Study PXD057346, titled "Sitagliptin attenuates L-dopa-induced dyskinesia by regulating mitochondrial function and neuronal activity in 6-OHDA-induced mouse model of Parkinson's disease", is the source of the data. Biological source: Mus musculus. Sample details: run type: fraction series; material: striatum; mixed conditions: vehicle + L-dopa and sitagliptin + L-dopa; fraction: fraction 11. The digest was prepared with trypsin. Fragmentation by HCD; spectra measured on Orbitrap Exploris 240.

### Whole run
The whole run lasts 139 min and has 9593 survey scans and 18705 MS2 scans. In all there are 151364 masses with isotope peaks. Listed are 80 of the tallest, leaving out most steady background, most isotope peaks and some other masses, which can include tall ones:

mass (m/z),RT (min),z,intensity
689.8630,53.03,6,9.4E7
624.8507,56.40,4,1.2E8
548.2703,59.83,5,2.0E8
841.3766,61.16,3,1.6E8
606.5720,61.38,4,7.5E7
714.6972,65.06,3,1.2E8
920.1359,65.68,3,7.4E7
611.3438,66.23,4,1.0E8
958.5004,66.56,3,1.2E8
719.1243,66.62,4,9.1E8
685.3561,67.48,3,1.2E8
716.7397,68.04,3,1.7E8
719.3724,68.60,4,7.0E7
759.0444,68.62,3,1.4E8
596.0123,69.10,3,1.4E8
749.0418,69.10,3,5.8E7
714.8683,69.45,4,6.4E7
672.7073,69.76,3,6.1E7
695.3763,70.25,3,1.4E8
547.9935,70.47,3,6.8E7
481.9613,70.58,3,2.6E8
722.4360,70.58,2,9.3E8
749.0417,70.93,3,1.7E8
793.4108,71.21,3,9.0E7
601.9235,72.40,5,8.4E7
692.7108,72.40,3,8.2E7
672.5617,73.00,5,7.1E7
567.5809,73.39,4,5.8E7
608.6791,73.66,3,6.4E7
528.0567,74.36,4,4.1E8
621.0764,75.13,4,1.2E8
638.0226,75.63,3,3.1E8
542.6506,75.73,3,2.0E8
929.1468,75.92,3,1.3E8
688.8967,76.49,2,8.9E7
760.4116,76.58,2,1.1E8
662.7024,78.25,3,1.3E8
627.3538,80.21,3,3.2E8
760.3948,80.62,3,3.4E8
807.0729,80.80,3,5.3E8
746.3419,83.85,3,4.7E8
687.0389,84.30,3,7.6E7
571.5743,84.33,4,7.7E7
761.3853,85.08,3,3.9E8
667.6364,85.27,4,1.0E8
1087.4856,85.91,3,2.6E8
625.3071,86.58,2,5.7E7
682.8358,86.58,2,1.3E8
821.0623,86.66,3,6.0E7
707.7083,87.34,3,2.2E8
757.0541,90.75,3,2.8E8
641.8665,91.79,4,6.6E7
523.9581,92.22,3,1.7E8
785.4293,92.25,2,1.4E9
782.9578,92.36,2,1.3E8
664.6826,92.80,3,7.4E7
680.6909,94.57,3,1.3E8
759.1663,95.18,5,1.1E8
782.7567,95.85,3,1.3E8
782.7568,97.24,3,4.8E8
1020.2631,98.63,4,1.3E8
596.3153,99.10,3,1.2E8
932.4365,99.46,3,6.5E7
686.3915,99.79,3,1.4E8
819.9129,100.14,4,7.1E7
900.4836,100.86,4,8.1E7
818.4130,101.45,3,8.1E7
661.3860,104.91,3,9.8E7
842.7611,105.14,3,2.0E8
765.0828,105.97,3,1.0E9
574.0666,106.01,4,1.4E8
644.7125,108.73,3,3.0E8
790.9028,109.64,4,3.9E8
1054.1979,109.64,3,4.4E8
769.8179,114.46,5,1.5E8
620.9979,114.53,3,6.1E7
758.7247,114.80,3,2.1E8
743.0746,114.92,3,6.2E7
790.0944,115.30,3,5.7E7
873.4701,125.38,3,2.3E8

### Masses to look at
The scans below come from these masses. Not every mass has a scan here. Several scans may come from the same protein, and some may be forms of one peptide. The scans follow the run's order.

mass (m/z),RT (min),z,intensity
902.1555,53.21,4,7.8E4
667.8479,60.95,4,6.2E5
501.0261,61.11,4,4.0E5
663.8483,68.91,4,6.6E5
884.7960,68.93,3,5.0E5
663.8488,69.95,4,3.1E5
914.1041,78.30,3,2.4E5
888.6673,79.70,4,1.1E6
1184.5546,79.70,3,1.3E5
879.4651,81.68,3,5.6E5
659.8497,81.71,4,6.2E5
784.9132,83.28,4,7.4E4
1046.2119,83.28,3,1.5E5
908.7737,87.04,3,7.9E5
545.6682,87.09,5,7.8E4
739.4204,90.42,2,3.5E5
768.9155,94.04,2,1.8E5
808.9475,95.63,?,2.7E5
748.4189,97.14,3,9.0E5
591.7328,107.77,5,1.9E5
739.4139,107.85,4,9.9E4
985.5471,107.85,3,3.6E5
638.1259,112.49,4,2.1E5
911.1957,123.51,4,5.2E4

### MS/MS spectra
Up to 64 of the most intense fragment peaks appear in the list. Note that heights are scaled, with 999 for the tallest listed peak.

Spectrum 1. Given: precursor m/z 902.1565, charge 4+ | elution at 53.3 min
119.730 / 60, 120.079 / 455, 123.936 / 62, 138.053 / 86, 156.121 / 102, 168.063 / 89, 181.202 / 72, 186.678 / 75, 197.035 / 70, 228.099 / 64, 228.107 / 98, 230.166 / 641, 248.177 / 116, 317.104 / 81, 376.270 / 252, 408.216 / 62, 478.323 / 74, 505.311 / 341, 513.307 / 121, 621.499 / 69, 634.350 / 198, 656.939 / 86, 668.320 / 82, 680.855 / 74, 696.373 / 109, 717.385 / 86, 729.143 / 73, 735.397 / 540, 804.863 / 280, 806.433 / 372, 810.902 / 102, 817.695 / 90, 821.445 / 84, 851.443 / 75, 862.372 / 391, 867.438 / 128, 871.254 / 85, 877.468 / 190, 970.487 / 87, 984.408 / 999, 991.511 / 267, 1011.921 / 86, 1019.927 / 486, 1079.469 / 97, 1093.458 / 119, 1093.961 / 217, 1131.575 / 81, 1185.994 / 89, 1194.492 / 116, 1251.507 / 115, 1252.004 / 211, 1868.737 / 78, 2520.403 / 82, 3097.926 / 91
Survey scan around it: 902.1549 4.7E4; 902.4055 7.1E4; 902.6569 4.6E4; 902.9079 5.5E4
Top hit: (+229.16)-HSLEGNPRDEEDDEDAFSDNINAATEEK(+229.16) [secure]
Source protein: Cationic amino acid transporter 2 (Slc7a2, P18581)
Assignments: imm. F (120.079); whole tag (230.166); internal-SDN (317.104); y1 (376.270); y2 (505.311); y3 (634.350); b4 (696.373); y4-H2O (717.385); y4 (735.397); b12^2 (804.863); y5 (806.433); y13-H2O^2 (810.902); b13^2 (862.372); b6 (867.438); y6 (877.468); b15^2 (984.408); y7 (991.511); b16^2 (1019.927); b17^2 (1093.458); b17^2 iso1 (1093.961); y19^2 (1185.994); b19^2 (1194.492); b20^2 (1251.507); b20^2 iso1 (1252.004)

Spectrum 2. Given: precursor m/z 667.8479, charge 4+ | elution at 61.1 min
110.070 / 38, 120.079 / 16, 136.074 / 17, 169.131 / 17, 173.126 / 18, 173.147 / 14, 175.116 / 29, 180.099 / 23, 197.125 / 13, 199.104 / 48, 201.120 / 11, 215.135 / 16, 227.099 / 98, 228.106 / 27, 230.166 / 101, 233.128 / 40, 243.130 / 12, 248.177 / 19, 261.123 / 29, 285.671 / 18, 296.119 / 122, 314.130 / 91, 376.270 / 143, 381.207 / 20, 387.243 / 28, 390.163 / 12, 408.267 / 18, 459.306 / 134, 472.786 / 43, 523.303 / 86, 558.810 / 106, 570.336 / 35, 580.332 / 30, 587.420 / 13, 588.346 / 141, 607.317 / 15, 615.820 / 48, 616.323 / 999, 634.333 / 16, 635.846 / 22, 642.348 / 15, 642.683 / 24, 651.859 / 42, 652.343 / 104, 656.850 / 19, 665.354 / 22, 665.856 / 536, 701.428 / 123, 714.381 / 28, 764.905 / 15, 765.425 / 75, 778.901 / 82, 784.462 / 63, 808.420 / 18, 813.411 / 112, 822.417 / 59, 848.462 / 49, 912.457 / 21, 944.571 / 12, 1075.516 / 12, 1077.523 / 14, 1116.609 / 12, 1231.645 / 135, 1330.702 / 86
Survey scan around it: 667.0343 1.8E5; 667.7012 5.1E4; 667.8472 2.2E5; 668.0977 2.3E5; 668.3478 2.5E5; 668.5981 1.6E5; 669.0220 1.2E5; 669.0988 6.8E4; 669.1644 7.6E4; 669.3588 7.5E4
Top hit: (+229.16)-K(+229.16)EVEGDDVPESIM(+15.99)LEM(+15.99)K(+229.16) [secure]
Source protein: Heterogeneous nuclear ribonucleoprotein U-like protein 2 (Hnrnpul2, Q00PI9)
Assignments: internal-VP-CO (169.131); internal-SI-CO (173.126); internal-VP (197.125); internal-PE-CO (199.104); internal-SI (201.120); internal-LE-CO (215.135); internal-PE (227.099); whole tag (230.166); internal-IM(+15.99)-CO (233.128); internal-LE (243.130); internal-IM(+15.99) (261.123); internal-PES-H2O (296.119); internal-PES (314.130); y1 (376.270); internal-M(+15.99)LE (390.163); b3^2 (408.267); y2-CH4SO (459.306); b4^2 (472.786); y2 (523.303); b6^2 (558.810); b1 (587.420); y3-CH4SO (588.346); b7-H2O^2 (607.317); b7^2 (616.323); y3-H2O (634.333); y3 (652.343); b8-H2O^2 (656.850); b8^2 (665.856); y4-CH4SO (701.428); b9^2 (714.381); y4 (765.425); b10^2 (778.901); b11-H2O^2 (813.411); b11^2 (822.417); y5-CH4SO (848.462); y5 (912.457); b4 (944.571); b6 (1116.609); b7 (1231.645); b8 (1330.702)

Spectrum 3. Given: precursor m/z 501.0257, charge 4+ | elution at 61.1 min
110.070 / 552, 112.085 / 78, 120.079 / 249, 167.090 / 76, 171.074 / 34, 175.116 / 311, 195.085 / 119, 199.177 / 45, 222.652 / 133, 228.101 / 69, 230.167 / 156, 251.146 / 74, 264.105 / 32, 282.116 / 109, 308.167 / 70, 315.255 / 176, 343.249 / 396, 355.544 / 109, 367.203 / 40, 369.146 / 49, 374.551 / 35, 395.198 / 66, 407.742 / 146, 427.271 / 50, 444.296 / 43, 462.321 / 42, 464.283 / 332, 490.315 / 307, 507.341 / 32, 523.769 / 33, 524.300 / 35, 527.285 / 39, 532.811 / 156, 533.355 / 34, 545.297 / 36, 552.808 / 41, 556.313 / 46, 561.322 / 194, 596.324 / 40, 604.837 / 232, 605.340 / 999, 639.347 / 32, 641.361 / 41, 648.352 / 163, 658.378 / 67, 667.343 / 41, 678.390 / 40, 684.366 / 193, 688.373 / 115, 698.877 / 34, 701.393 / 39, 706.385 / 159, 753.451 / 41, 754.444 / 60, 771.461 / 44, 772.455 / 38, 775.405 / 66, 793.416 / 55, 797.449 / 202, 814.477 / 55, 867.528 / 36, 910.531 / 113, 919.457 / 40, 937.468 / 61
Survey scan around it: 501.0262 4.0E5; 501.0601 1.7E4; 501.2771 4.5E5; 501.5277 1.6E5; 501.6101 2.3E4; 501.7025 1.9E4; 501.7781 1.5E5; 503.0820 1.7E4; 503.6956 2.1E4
Top hit: (+229.16)-IFDTSSGHLIQELRR [secure]
Source protein: WD repeat domain phosphoinositide-interacting protein 3 (Wdr45b, Q9CR39)
Assignments: imm. H (110.070); imm. R-NH3 (112.085); imm. F (120.079); internal-GH-CO (167.090); y1 (175.116); internal-GH (195.085); y3^2 (222.652); whole tag (230.167); internal-HL (251.146); internal-SGH-H2O (264.105); internal-SGH (282.116); internal-GHL (308.167); a1 (315.255); b1 (343.249); y8^3 (355.544); internal-SSGH (369.146); y9^3 (374.551); internal-SGHL (395.198); y6^2 (407.742); y3-NH3 (427.271); y3 (444.296); a2 (462.321); y7^2 (464.283); b2 (490.315); y8-NH3^2 (524.300); internal-QELR (527.285); y8^2 (532.811); y9-NH3^2 (552.808); y4-NH3 (556.313); y9^2 (561.322); y10-NH3^2 (596.324); y10^2 (604.837); b3 (605.340); y11-H2O^2 (639.347); y11^2 (648.352); a4 (678.390); y5-NH3 (684.366); b4-H2O (688.373); y12^2 (698.877); y5 (701.393); b4 (706.385); b5-H2O (775.405); b5 (793.416); y6-NH3 (797.449); y6 (814.477); y7-NH3 (910.531); b7-H2O (919.457); b7 (937.468)

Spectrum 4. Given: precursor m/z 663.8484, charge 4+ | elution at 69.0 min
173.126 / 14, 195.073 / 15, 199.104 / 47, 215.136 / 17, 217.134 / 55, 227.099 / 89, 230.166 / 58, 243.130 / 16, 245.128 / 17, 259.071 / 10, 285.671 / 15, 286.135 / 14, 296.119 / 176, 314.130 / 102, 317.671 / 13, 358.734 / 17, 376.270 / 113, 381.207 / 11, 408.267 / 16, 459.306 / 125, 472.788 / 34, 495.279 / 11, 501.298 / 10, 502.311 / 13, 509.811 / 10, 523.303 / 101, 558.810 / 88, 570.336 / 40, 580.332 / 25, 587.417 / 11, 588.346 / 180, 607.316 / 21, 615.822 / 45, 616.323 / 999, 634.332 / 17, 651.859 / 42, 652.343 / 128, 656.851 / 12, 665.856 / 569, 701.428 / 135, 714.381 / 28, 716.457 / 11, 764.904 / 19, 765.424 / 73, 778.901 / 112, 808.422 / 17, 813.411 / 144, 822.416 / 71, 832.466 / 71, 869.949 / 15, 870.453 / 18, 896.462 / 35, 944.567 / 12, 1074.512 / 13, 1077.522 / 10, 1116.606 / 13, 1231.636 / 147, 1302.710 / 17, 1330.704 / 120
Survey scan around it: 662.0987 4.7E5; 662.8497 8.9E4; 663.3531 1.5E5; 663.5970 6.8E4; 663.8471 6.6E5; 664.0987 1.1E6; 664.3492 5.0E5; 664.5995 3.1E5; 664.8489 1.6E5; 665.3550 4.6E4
Relative to scan 2, the neutral mass is about 16.00 Da lighter. The peaks in common include that scan's b8^2, b9^2, b10^2, b11^2, y1, y2, y3 and y4. Moved by the same mass: scan 2's y5 to 896.462.
Top hit: (+229.16)-K(+229.16)EVEGDDVPESIMLEM(+15.99)K(+229.16) [secure]
Source protein: Heterogeneous nuclear ribonucleoprotein U-like protein 2 (Hnrnpul2, Q00PI9)
Assignments: internal-PE-CO (199.104); internal-LE-CO (215.136); internal-IM-CO (217.134); internal-PE (227.099); whole tag (230.166); internal-LE (243.130); internal-IM (245.128); internal-VEG (286.135); internal-PES-H2O (296.119); internal-PES (314.130); y3-H2O^2 (317.671); b2^2 (358.734); y1 (376.270); b3^2 (408.267); y2-CH4SO (459.306); b4^2 (472.788); b5^2 (501.298); y2 (523.303); b6^2 (558.810); b1 (587.417); y3-CH4SO (588.346); b7-H2O^2 (607.316); b7^2 (616.323); y3-H2O (634.332); y3 (652.343); b8-H2O^2 (656.851); b8^2 (665.856); y4-CH4SO (701.428); b9^2 (714.381); b2 (716.457); y4 (765.424); b10^2 (778.901); b11-H2O^2 (813.411); b11^2 (822.416); y5-CH4SO (832.466); b12-H2O^2 (869.949); b12-NH3^2 (870.453); y5 (896.462); b4 (944.567); b6 (1116.606); b7 (1231.636); a8 (1302.710); b8 (1330.704)

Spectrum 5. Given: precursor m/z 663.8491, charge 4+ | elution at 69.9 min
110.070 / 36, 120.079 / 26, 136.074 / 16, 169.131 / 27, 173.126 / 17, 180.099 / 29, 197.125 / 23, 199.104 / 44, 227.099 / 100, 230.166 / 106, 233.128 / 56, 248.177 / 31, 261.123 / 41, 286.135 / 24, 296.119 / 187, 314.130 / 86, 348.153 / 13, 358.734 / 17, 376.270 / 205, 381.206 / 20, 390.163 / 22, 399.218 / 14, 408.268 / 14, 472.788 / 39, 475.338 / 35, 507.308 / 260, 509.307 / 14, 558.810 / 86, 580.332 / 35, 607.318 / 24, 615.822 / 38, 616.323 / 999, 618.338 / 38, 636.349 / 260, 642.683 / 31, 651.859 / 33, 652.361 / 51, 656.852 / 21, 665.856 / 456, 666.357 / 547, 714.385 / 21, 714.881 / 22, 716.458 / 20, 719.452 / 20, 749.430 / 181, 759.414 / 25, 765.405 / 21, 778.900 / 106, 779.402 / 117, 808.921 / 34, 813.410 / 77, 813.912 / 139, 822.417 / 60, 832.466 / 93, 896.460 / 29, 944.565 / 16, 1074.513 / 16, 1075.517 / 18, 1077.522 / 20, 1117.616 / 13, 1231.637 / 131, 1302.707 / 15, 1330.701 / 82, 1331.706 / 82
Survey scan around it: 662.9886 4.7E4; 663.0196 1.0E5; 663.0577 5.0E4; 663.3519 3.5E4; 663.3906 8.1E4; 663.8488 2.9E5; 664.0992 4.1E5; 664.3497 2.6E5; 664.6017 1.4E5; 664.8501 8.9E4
Same precursor as scan 4. A modification may sit on another residue here, which would move the fragments between the two sites. Shared peaks include scan 4's b7^2, b8, b8^2, b9^2, b10^2, b11^2, y1 and y5.
Top hit: (+229.16)-K(+229.16)EVEGDDVPESIM(+15.99)LEMK(+229.16) [secure]
Source protein: Heterogeneous nuclear ribonucleoprotein U-like protein 2 (Hnrnpul2, Q00PI9)
Assignments: internal-VP-CO (169.131); internal-VP (197.125); internal-PE-CO (199.104); internal-PE (227.099); whole tag (230.166); internal-IM(+15.99)-CO (233.128); internal-IM(+15.99) (261.123); internal-VEG (286.135); internal-PES-H2O (296.119); internal-PES (314.130); internal-SIM(+15.99) (348.153); b2^2 (358.734); y1 (376.270); internal-M(+15.99)LE (390.163); b3^2 (408.268); b4^2 (472.788); y2 (507.308); b6^2 (558.810); b7-H2O^2 (607.318); b7^2 (616.323); y3-H2O (618.338); y3 (636.349); b8-H2O^2 (656.852); b8^2 (665.856); b8^2 iso1 (666.357); b9^2 (714.385); b9^2 iso1 (714.881); b2 (716.458); y4 (749.430); b10^2 (778.900); b10^2 iso1 (779.402); b11-H2O^2 (813.410); b11-H2O^2 iso1 (813.912); b11^2 (822.417); y5-CH4SO (832.466); y5 (896.460); b4 (944.565); b7 (1231.637); a8 (1302.707); b8 (1330.701); b8 iso1 (1331.706)

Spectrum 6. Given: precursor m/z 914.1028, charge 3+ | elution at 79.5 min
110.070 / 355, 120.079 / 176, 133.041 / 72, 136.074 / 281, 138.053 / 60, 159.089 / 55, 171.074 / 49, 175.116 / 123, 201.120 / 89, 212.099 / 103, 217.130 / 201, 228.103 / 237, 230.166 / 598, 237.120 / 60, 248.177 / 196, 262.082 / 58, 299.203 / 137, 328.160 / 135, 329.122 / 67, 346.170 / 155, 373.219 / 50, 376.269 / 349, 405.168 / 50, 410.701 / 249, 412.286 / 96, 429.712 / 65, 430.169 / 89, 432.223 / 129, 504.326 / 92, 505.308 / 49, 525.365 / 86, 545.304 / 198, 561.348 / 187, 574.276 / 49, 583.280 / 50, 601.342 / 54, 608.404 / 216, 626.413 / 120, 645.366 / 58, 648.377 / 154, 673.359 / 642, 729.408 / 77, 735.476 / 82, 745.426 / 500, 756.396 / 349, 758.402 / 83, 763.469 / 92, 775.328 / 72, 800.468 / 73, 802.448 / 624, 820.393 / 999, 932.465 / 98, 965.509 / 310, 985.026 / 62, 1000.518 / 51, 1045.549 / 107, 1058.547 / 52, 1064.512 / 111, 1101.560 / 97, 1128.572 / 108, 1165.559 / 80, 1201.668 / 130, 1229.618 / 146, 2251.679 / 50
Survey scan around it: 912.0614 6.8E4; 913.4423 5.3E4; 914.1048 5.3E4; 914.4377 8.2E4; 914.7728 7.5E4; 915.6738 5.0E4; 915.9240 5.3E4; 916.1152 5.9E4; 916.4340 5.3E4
Top hit: (+229.16)-SDIQM(+15.99)PFTC(+57.02)SVTYYGPSGQK(+229.16) [secure]
Source protein: CD166 antigen (Alcam, Q61490)
Assignments: imm. F (120.079); imm. C(cam) (133.041); imm. Y (136.074); internal-VT (201.120); whole tag (230.166); internal-TC(+57.02) (262.082); internal-PFT-H2O (328.160); internal-PFT (346.170); y5^2 (373.219); y1 (376.269); internal-YGPS (405.168); b2 (432.223); y2 (504.326); b3 (545.304); y3 (561.348); a4 (645.366); y4 (648.377); b4 (673.359); y5 (745.426); b5-CH4SO (756.396); y6 (802.448); b5 (820.393); y7 (965.509); b7-CH4SO (1000.518); b7 (1064.512); b8-CH4SO (1101.560); y8 (1128.572); b8 (1165.559); y9 (1229.618)

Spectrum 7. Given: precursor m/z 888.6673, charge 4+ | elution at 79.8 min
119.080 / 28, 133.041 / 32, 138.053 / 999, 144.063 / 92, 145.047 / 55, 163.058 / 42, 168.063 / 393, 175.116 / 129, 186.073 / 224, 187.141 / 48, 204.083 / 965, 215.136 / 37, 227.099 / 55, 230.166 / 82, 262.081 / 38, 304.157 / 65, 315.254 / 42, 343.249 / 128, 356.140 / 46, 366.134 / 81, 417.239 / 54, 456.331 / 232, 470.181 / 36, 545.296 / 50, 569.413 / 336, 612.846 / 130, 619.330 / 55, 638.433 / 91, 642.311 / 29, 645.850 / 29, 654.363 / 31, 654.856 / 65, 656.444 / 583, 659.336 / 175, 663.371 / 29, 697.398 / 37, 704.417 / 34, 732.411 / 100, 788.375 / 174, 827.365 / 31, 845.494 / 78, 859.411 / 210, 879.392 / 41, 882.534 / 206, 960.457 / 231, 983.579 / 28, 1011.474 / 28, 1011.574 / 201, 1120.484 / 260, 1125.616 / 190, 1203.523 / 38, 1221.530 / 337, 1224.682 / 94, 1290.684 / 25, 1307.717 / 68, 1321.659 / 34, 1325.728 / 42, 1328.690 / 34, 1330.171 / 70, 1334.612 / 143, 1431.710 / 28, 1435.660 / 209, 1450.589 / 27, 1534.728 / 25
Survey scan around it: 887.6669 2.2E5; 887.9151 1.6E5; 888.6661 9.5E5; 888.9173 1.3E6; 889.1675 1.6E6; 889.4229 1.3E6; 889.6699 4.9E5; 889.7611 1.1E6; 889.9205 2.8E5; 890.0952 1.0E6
Top hit: (+229.16)-IIISPEENVTLTC(+57.02)TAENQLER carrying about 892 Da of N-glycan of unsettled composition [probable]
Source protein: CD166 antigen (Alcam, Q61490)
Assignments: imm. C(cam) (133.041); ox HexNAc fragment (138.053); ox HexNAc fragment (144.063); ox HexNAc-2H2O (168.063); y1 (175.116); ox HexNAc-H2O (186.073); internal-TL-CO (187.141); ox HexNAc (204.083); internal-TL (215.136); internal-PE (227.099); whole tag (230.166); internal-TC(+57.02) (262.081); y2 (304.157); a1 (315.254); b1 (343.249); internal-PEE (356.140); ox HexHexNAc (366.134); y3 (417.239); b2 (456.331); internal-PEEN (470.181); y4 (545.296); b3 (569.413); b4-H2O (638.433); y5-NH3 (642.311); b4 (656.444); y5 (659.336); y6 (788.375); y7 (859.411); b6 (882.534); y8 (960.457); a7 (983.579); b7 (1011.574); y9 (1120.484); b8 (1125.616); y10-H2O (1203.523); y10 (1221.530); b9 (1224.682); b10-H2O (1307.717); b10 (1325.728); Y0^2 (1330.171); y11 (1334.612); Y1^2 (1431.710); y12 (1435.660); y13 (1534.728)

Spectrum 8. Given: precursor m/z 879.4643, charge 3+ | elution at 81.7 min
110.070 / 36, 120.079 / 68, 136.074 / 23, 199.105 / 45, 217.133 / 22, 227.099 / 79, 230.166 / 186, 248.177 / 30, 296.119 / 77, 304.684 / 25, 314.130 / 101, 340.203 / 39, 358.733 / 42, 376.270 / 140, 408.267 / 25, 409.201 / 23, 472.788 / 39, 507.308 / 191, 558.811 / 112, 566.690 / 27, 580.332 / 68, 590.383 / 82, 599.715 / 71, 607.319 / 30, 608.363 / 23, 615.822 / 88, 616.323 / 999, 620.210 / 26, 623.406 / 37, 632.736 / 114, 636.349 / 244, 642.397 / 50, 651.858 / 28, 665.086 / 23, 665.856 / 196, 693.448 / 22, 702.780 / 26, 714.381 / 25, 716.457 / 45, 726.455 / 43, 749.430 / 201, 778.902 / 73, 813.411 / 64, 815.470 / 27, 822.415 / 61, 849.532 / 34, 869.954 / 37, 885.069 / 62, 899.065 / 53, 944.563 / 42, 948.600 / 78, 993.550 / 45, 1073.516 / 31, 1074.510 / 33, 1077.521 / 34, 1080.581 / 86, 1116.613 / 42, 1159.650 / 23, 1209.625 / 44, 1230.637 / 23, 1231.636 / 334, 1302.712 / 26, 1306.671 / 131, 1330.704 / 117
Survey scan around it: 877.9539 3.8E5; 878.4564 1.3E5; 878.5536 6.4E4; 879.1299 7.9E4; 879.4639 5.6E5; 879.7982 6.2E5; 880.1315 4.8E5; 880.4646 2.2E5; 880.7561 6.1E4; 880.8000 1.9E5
Relative to scan 4, this peptide measures about 15.99 Da lighter. Recurring here: that scan's b7, b7^2, b8, b8^2, b9^2, b10^2, b11^2 and y1. Moved by the same mass: that scan's y2 to 507.308, y3 to 636.349, y4 to 749.430.
Top hit: (+229.16)-K(+229.16)EVEGDDVPESIMLEMK(+229.16) [secure]
Source protein: Heterogeneous nuclear ribonucleoprotein U-like protein 2 (Hnrnpul2, Q00PI9)
Assignments: internal-PE-CO (199.105); internal-PE (227.099); whole tag (230.166); internal-PES-H2O (296.119); internal-PES (314.130); b2^2 (358.733); y1 (376.270); b3^2 (408.267); b4^2 (472.788); y2 (507.308); b6^2 (558.811); b7-H2O^2 (607.319); b7^2 (616.323); y3 (636.349); b8^2 (665.856); b9^2 (714.381); b2 (716.457); y4 (749.430); b10^2 (778.902); b11-H2O^2 (813.411); b11^2 (822.415); b12-H2O^2 (869.954); b4 (944.563); y6 (993.550); y7 (1080.581); b6 (1116.613); y8 (1209.625); b7 (1231.636); a8 (1302.712); y9 (1306.671); b8 (1330.704)

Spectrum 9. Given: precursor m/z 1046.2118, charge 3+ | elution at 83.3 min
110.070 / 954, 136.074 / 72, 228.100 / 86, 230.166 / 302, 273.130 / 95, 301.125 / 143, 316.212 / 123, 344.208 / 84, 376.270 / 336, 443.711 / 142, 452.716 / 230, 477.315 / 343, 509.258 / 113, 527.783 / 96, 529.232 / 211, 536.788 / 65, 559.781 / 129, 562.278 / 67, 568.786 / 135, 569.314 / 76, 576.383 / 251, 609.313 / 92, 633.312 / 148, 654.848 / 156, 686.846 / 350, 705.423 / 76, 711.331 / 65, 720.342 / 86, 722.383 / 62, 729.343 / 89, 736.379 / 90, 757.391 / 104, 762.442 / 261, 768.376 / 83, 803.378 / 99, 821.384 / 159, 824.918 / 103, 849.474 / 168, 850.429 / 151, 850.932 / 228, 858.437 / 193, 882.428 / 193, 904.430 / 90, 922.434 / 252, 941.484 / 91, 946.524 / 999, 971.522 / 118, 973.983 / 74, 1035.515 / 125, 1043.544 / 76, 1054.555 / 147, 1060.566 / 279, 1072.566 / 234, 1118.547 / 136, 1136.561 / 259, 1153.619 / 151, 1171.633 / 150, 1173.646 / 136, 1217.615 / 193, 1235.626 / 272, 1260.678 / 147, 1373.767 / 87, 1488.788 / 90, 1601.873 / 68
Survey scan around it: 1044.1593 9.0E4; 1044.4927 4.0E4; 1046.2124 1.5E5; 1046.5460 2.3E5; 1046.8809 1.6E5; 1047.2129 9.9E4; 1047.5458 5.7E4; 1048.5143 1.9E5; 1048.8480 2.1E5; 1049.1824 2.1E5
Top hit: (+229.16)-NM(+15.99)AASTTITVHYLDLSLNPSGEVTK(+229.16) [secure]
Source protein: CD166 antigen (Alcam, Q61490)
Assignments: imm. H (110.070); imm. Y (136.074); whole tag (230.166); internal-HY-CO (273.130); internal-HY (301.125); a1 (316.212); b1 (344.208); y1 (376.270); y2 (477.315); internal-HYLD (529.232); b3 (562.278); b4-CH4SO (569.314); y3 (576.383); b4 (633.312); b11^2 (686.846); y4 (705.423); b5 (720.342); y12-NH3^2 (736.379); b6-CH4SO (757.391); y5 (762.442); b12^2 (768.376); b6-H2O (803.378); b6 (821.384); b13^2 (824.918); y6 (849.474); b7-CH4SO (858.437); b14^2 (882.428); b7-H2O (904.430); b7 (922.434); y7 (946.524); b8-CH4SO (971.522); b8 (1035.515); y8-NH3 (1043.544); y8 (1060.566); b9-CH4SO (1072.566); b9-H2O (1118.547); b9 (1136.561); b10-CH4SO (1171.633); y9 (1173.646); b10-H2O (1217.615); b10 (1235.626); y10 (1260.678); y11 (1373.767); y12 (1488.788); y13 (1601.873)

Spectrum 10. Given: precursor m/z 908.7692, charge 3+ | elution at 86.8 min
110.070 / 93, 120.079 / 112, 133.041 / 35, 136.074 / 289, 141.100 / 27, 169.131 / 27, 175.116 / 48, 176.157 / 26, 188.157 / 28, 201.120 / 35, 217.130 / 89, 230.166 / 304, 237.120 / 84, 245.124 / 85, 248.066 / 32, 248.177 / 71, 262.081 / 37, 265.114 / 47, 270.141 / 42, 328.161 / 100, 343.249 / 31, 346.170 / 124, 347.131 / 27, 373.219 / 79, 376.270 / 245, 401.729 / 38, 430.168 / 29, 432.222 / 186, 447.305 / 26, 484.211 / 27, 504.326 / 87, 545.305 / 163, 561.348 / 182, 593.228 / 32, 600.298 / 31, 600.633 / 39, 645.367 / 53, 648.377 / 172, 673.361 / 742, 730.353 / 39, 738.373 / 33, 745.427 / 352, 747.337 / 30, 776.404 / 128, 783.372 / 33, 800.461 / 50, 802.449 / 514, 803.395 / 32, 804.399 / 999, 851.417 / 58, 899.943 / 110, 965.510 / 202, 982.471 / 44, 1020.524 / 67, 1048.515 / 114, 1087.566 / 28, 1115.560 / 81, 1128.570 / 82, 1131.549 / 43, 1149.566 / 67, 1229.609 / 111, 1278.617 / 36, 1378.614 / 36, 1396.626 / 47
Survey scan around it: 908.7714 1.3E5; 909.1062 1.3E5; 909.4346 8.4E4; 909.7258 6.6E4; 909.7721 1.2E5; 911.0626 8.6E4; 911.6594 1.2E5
Against scan 6, this peptide measures about 16.00 Da lighter. Shared peaks include that scan's y3, y4, y5, y5^2, y6, y7, y8 and y9. Moved by the same mass: that scan's b5 to 804.399, b7 to 1048.515, b8 to 1149.566.
Top hit: (+229.16)-SDIQMPFTC(+57.02)SVTYYGPSGQK(+229.16) [secure]
Source protein: CD166 antigen (Alcam, Q61490)
Assignments: imm. F (120.079); imm. C(cam) (133.041); imm. Y (136.074); internal-VT (201.120); internal-PF-CO (217.130); whole tag (230.166); internal-TY-CO (237.120); internal-PF (245.124); internal-C(+57.02)S (248.066); internal-TC(+57.02) (262.081); internal-TY (265.114); internal-PFT-H2O (328.161); internal-PFT (346.170); internal-C(+57.02)SV (347.131); y5^2 (373.219); y1 (376.270); y6^2 (401.729); b2 (432.222); y2 (504.326); b3 (545.305); y3 (561.348); internal-PFTC(+57.02)S (593.228); a4 (645.367); y4 (648.377); b4 (673.361); y5 (745.427); a5 (776.404); y6 (802.449); b5 (804.399); y7 (965.510); a7 (1020.524); b7 (1048.515); y8 (1128.570); b8-H2O (1131.549); b8 (1149.566); y9 (1229.609); b10-H2O (1378.614); b10 (1396.626)

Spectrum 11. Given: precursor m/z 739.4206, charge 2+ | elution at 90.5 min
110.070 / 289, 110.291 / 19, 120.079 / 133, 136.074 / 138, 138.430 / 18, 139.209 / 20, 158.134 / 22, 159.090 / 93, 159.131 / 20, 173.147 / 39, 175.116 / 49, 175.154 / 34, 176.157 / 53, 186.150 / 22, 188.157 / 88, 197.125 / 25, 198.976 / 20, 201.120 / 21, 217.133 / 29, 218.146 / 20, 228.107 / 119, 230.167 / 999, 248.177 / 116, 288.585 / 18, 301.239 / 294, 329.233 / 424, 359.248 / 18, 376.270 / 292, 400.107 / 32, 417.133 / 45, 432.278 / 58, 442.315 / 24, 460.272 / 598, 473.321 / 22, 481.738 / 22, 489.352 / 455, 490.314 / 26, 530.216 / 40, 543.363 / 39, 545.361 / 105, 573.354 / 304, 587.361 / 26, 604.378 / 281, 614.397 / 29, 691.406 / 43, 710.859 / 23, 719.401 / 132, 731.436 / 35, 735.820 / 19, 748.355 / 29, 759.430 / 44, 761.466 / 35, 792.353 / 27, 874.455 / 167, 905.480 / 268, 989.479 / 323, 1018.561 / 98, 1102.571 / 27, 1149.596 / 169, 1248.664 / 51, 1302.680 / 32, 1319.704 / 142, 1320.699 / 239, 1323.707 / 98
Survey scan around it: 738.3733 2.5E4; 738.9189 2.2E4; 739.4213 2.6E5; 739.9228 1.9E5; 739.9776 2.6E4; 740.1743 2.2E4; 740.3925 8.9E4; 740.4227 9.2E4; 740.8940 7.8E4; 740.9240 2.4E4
Top hit: (+229.16)-VMIWDDLK(+229.16) [secure]
Source protein: WD repeat domain phosphoinositide-interacting protein 3 (Wdr45b, Q9CR39)
Assignments: imm. W (159.090); whole tag (230.167); a1 (301.239); b1 (329.233); y1 (376.270); internal-WDD (417.133); a2 (432.278); b2 (460.272); y2 (489.352); internal-IWDD (530.216); a3 (545.361); b3 (573.354); y3 (604.378); y4 (719.401); a4 (731.436); b4 (759.430); b5 (874.455); y5 (905.480); b6 (989.479); y6 (1018.561); b7 (1102.571); y7 (1149.596)

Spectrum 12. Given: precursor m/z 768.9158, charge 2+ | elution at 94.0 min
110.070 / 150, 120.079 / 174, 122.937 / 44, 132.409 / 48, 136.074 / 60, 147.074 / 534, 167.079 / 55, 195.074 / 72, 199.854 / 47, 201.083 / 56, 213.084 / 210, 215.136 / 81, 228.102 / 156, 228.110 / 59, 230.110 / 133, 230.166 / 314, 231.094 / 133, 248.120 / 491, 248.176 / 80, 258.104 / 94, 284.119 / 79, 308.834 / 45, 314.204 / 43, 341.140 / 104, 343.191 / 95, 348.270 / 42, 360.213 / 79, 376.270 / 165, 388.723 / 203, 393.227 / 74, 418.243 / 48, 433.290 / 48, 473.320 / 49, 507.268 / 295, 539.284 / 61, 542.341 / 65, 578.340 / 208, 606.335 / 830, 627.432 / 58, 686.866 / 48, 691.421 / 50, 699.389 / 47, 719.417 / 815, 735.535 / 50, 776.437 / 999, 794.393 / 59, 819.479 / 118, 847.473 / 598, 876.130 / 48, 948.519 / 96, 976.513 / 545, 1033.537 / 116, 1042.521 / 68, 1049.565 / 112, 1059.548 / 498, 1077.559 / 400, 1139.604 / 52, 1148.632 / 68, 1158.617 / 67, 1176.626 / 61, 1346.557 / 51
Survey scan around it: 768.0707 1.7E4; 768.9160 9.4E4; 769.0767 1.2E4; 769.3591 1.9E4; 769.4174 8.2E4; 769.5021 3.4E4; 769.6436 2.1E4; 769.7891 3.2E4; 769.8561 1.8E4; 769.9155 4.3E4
Top hit: (+229.16)-YNVLGAETVLTQ [secure]
Source protein: Heterogeneous nuclear ribonucleoprotein U-like protein 2 (Hnrnpul2, Q00PI9)
Assignments: imm. Y (136.074); y1 (147.074); internal-AE (201.083); internal-LT (215.136); y2-H2O (230.110); whole tag (230.166); y2-NH3 (231.094); y2 (248.120); internal-GAE (258.104); internal-TVL (314.204); y3-H2O (343.191); b1 (393.227); b2 (507.268); a3 (578.340); b3 (606.335); a4 (691.421); b4 (719.417); b5 (776.437); a6 (819.479); b6 (847.473); a7 (948.519); b7 (976.513); a8 (1049.565); b8-H2O (1059.548); b8 (1077.559); a9 (1148.632); b9-H2O (1158.617); b9 (1176.626)

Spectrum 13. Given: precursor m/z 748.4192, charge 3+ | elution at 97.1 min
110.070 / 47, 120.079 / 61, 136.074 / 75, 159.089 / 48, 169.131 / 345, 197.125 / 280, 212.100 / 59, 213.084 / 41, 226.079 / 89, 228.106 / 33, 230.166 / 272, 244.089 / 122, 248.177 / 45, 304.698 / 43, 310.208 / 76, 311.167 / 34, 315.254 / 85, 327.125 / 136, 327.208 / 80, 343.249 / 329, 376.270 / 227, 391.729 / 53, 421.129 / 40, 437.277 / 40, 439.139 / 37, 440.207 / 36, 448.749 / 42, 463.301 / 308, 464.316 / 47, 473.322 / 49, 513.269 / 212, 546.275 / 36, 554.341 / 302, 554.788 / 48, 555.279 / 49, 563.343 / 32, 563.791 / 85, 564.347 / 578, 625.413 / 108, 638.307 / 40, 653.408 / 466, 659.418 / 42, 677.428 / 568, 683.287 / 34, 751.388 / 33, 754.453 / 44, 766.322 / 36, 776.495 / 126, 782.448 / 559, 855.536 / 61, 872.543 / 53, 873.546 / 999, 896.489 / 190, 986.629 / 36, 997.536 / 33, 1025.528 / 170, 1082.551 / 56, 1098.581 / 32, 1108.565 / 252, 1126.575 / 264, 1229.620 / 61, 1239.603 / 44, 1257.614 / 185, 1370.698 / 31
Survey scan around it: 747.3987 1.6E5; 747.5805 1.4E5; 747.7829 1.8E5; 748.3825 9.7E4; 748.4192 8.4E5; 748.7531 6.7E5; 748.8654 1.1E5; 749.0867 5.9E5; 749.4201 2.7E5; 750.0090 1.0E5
Top hit: (+229.16)-IPNVENETMIPVLTSK(+229.16) [secure]
Source protein: Calcium-transporting ATPase type 2C member 1 (Atp2c1, Q80XR2)
Assignments: internal-PV-CO (169.131); internal-PV (197.125); internal-PN (212.100); internal-EN-H2O (226.079); whole tag (230.166); internal-EN (244.089); internal-IPV (310.208); internal-PNV (311.167); a1 (315.254); b1 (343.249); y1 (376.270); y6^2 (437.277); internal-PNVE (440.207); y2 (463.301); b3 (554.341); y3 (564.347); a4 (625.413); b4 (653.408); y4-H2O (659.418); y4 (677.428); internal-PNVENE (683.287); a5 (754.453); y5 (776.495); b5 (782.448); y6-H2O (855.536); y6 (873.546); b6 (896.489); y7 (986.629); a7 (997.536); b7 (1025.528); a8 (1098.581); b8-H2O (1108.565); b8 (1126.575); a9 (1229.620); b9-H2O (1239.603); b9 (1257.614); b10 (1370.698)

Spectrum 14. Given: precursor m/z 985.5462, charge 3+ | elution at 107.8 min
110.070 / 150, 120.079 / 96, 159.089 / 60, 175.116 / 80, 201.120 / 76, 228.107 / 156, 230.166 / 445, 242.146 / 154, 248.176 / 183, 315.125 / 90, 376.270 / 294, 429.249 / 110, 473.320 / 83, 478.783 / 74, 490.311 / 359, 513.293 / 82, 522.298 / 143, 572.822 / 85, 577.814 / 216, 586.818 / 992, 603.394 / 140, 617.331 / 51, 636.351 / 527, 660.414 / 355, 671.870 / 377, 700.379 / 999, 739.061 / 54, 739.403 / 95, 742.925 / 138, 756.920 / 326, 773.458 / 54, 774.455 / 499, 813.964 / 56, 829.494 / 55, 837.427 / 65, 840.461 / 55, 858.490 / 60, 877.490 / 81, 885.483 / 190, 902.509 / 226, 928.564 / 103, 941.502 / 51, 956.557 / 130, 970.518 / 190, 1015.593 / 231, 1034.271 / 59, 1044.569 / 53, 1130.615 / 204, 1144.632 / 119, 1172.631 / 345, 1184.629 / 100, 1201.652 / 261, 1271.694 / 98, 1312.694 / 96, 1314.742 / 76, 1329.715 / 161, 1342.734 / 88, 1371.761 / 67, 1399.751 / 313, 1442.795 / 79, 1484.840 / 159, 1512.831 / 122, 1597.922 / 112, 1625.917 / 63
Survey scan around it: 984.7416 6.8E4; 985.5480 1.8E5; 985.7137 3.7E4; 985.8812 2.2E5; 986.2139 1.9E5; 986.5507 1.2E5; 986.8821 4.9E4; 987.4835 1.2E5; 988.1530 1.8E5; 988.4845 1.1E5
Top hit: (+229.16)-RASELAVSEVAGLLQADLQNGLNK(+229.16) [secure]
Source protein: Calcium-transporting ATPase type 2C member 1 (Atp2c1, Q80XR2)
Assignments: whole tag (230.166); internal-LQ (242.146); internal-QAD (315.125); y1 (376.270); b6^2 (429.249); b7^2 (478.783); y2 (490.311); b8-H2O^2 (513.293); b8^2 (522.298); b9-H2O^2 (577.814); b9^2 (586.818); y3 (603.394); b10^2 (636.351); y4 (660.414); b11^2 (671.870); b12^2 (700.379); b13^2 (756.920); y5 (774.455); b6-NH3 (840.461); b15^2 (877.490); y6-NH3 (885.483); y6 (902.509); a7 (928.564); b7 (956.557); b17^2 (970.518); y7 (1015.593); y8 (1130.615); a9 (1144.632); b9 (1172.631); y9-NH3 (1184.629); y9 (1201.652); b10 (1271.694); y10-NH3 (1312.694); a11 (1314.742); y10 (1329.715); b11 (1342.734); a12 (1371.761); b12 (1399.751); y11 (1442.795); a13 (1484.840); b13 (1512.831); a14 (1597.922); b14 (1625.917)

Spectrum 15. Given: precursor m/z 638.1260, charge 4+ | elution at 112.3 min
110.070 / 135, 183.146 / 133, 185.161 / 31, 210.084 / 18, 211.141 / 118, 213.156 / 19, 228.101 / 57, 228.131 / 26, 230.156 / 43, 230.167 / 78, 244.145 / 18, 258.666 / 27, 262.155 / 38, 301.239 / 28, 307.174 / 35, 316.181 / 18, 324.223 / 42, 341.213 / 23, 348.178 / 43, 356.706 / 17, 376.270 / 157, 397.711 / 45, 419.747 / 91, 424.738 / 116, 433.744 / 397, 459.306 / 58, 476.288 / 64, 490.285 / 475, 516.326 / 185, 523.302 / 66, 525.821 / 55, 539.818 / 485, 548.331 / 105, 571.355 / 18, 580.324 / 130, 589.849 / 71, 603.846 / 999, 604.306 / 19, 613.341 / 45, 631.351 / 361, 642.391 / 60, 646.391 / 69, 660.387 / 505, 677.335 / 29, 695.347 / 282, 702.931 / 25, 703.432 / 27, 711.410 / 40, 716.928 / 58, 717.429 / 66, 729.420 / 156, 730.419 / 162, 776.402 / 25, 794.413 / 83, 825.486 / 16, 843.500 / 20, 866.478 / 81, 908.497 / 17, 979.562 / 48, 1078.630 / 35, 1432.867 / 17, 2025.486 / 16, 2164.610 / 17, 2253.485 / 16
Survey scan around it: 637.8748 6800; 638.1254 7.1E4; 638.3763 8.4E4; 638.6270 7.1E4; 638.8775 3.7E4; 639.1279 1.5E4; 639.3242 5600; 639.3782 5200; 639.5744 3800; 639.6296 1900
Top hit: (+229.16)-EVLASHLVQLIPILVN(+0.98)GM(+15.99)K(+229.16) [probable]
Source protein: Transportin-2 (Tnpo2, Q99LG2)
Assignments: imm. H (110.070); internal-IP-CO (183.146); internal-VL-CO (185.161); internal-IP (211.141); internal-VL (213.156); internal-VQ (228.131); y2-CH4SO^2 (230.156); whole tag (230.167); y2^2 (262.155); y4-CH4SO^2 (316.181); internal-LIP (324.223); internal-LVQ (341.213); y4^2 (348.178); y1 (376.270); y5^2 (397.711); b6-H2O^2 (424.738); b6^2 (433.744); y2-CH4SO (459.306); b7^2 (490.285); y3-CH4SO (516.326); y2 (523.302); b8^2 (539.818); b3 (571.355); y3 (580.324); b9^2 (603.846); y4-CH4SO (631.351); b4 (642.391); b10^2 (660.387); y4-H2O (677.335); y4 (695.347); b5-H2O (711.410); b11^2 (716.928); b11^2 iso1 (717.429); b5 (729.420); y5-CH4SO (730.419); y5 (794.413); y6-CH4SO (843.500); b6 (866.478); b7 (979.562); b8 (1078.630)

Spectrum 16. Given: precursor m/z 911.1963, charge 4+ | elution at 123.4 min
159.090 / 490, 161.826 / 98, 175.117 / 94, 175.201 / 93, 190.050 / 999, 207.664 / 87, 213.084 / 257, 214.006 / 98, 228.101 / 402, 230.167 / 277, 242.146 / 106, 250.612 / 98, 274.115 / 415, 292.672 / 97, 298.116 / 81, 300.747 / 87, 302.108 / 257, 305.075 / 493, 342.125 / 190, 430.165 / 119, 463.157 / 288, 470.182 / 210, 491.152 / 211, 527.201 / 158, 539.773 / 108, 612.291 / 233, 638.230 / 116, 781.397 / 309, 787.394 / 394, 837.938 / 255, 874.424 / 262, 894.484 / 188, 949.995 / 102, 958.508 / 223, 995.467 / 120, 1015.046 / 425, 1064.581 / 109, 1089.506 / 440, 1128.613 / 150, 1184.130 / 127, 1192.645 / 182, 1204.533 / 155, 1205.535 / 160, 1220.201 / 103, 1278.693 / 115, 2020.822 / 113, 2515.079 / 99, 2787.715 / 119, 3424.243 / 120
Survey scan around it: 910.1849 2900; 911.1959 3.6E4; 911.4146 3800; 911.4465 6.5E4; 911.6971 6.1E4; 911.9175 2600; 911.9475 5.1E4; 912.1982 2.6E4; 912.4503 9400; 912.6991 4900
Top hit: (+42.01)-M(+15.99)DWQPDEQGLQQVLQLLK(+229.16)DSQSPNTATQR [secure]
Source protein: Transportin-2 (Tnpo2, Q99LG2)
Assignments: imm. W (159.090); y1 (175.117); b1 (190.050); internal-PD (213.084); whole tag (230.167); internal-LQ (242.146); internal-DW-CO (274.115); internal-DW (302.108); b2 (305.075); internal-PDE (342.125); internal-DWQ (430.165); a3 (463.157); internal-QPDE (470.182); b3 (491.152); internal-PDEQG (527.201); y12^2 (781.397); y7 (787.394); y13^2 (837.938); y8 (874.424); y14^2 (894.484); y15-NH3^2 (949.995); y15^2 (958.508); y16^2 (1015.046); y17^2 (1064.581); y10 (1089.506); y18^2 (1128.613); y19-NH3^2 (1184.130); y19^2 (1192.645); y11 (1204.533); y11 iso1 (1205.535)

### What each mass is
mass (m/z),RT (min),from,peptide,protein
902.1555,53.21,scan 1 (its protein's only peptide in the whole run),(+229.16)-HSLEGNPRDEEDDEDAFSDNINAATEEK(+229.16),Slc7a2 (rests on one peptide)
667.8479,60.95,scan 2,(+229.16)-K(+229.16)EVEGDDVPESIM(+15.99)LEM(+15.99)K(+229.16),Hnrnpul2
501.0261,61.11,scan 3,(+229.16)-IFDTSSGHLIQELRR,Wdr45b
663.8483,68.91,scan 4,(+229.16)-K(+229.16)EVEGDDVPESIMLEM(+15.99)K(+229.16),Hnrnpul2
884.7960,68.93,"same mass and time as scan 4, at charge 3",(+229.16)-K(+229.16)EVEGDDVPESIMLEM(+15.99)K(+229.16),Hnrnpul2
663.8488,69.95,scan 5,(+229.16)-K(+229.16)EVEGDDVPESIM(+15.99)LEMK(+229.16),Hnrnpul2
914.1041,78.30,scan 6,(+229.16)-SDIQM(+15.99)PFTC(+57.02)SVTYYGPSGQK(+229.16),Alcam
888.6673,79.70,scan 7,(+229.16)-IIISPEENVTLTC(+57.02)TAENQLER plus an N-glycan near 892 Da; its composition is open,Alcam
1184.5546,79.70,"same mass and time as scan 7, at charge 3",(+229.16)-IIISPEENVTLTC(+57.02)TAENQLER plus an N-glycan near 892 Da; its composition is open,Alcam
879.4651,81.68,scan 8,(+229.16)-K(+229.16)EVEGDDVPESIMLEMK(+229.16),Hnrnpul2
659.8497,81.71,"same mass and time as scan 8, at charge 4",(+229.16)-K(+229.16)EVEGDDVPESIMLEMK(+229.16),Hnrnpul2
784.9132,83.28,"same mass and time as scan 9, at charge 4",(+229.16)-NM(+15.99)AASTTITVHYLDLSLNPSGEVTK(+229.16),Alcam
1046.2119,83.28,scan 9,(+229.16)-NM(+15.99)AASTTITVHYLDLSLNPSGEVTK(+229.16),Alcam
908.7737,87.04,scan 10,(+229.16)-SDIQMPFTC(+57.02)SVTYYGPSGQK(+229.16),Alcam
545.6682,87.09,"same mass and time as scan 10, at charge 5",(+229.16)-SDIQMPFTC(+57.02)SVTYYGPSGQK(+229.16),Alcam
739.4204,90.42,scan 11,(+229.16)-VMIWDDLK(+229.16),Wdr45b
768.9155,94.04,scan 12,(+229.16)-YNVLGAETVLTQ,Hnrnpul2
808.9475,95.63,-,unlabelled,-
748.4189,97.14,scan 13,(+229.16)-IPNVENETMIPVLTSK(+229.16),Atp2c1
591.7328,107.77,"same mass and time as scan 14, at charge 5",(+229.16)-RASELAVSEVAGLLQADLQNGLNK(+229.16),Atp2c1
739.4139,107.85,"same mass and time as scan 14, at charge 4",(+229.16)-RASELAVSEVAGLLQADLQNGLNK(+229.16),Atp2c1
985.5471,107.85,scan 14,(+229.16)-RASELAVSEVAGLLQADLQNGLNK(+229.16),Atp2c1
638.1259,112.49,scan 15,(+229.16)-EVLASHLVQLIPILVN(+0.98)GM(+15.99)K(+229.16),Tnpo2
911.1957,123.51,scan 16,(+42.01)-M(+15.99)DWQPDEQGLQQVLQLLK(+229.16)DSQSPNTATQR,Tnpo2

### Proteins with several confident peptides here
- Scans 2, 4, 5, 8 and 12: 2 peptides of Heterogeneous nuclear ribonucleoprotein U-like protein 2 (Hnrnpul2, Q00PI9). These scans cover residues 479-490 and 575-591 of its 745 residues.
- Scans 3 and 11: 2 peptides of WD repeat domain phosphoinositide-interacting protein 3 (Wdr45b, Q9CR39). These scans cover residues 82-89 and 212-226 of its 344 residues.
- Scans 6, 7, 9 and 10: 3 peptides of CD166 antigen (Alcam, Q61490). These scans cover residues 212-231, 320-344 and 473-493 of its 583 residues.
- Scans 13 and 14: 2 peptides of Calcium-transporting ATPase type 2C member 1 (Atp2c1, Q80XR2). These scans cover residues 9-48 of its 918 residues.
- Scans 15 and 16: 2 peptides of Transportin-2 (Tnpo2, Q99LG2). These scans cover residues 1-29 and 289-307 of its 887 residues.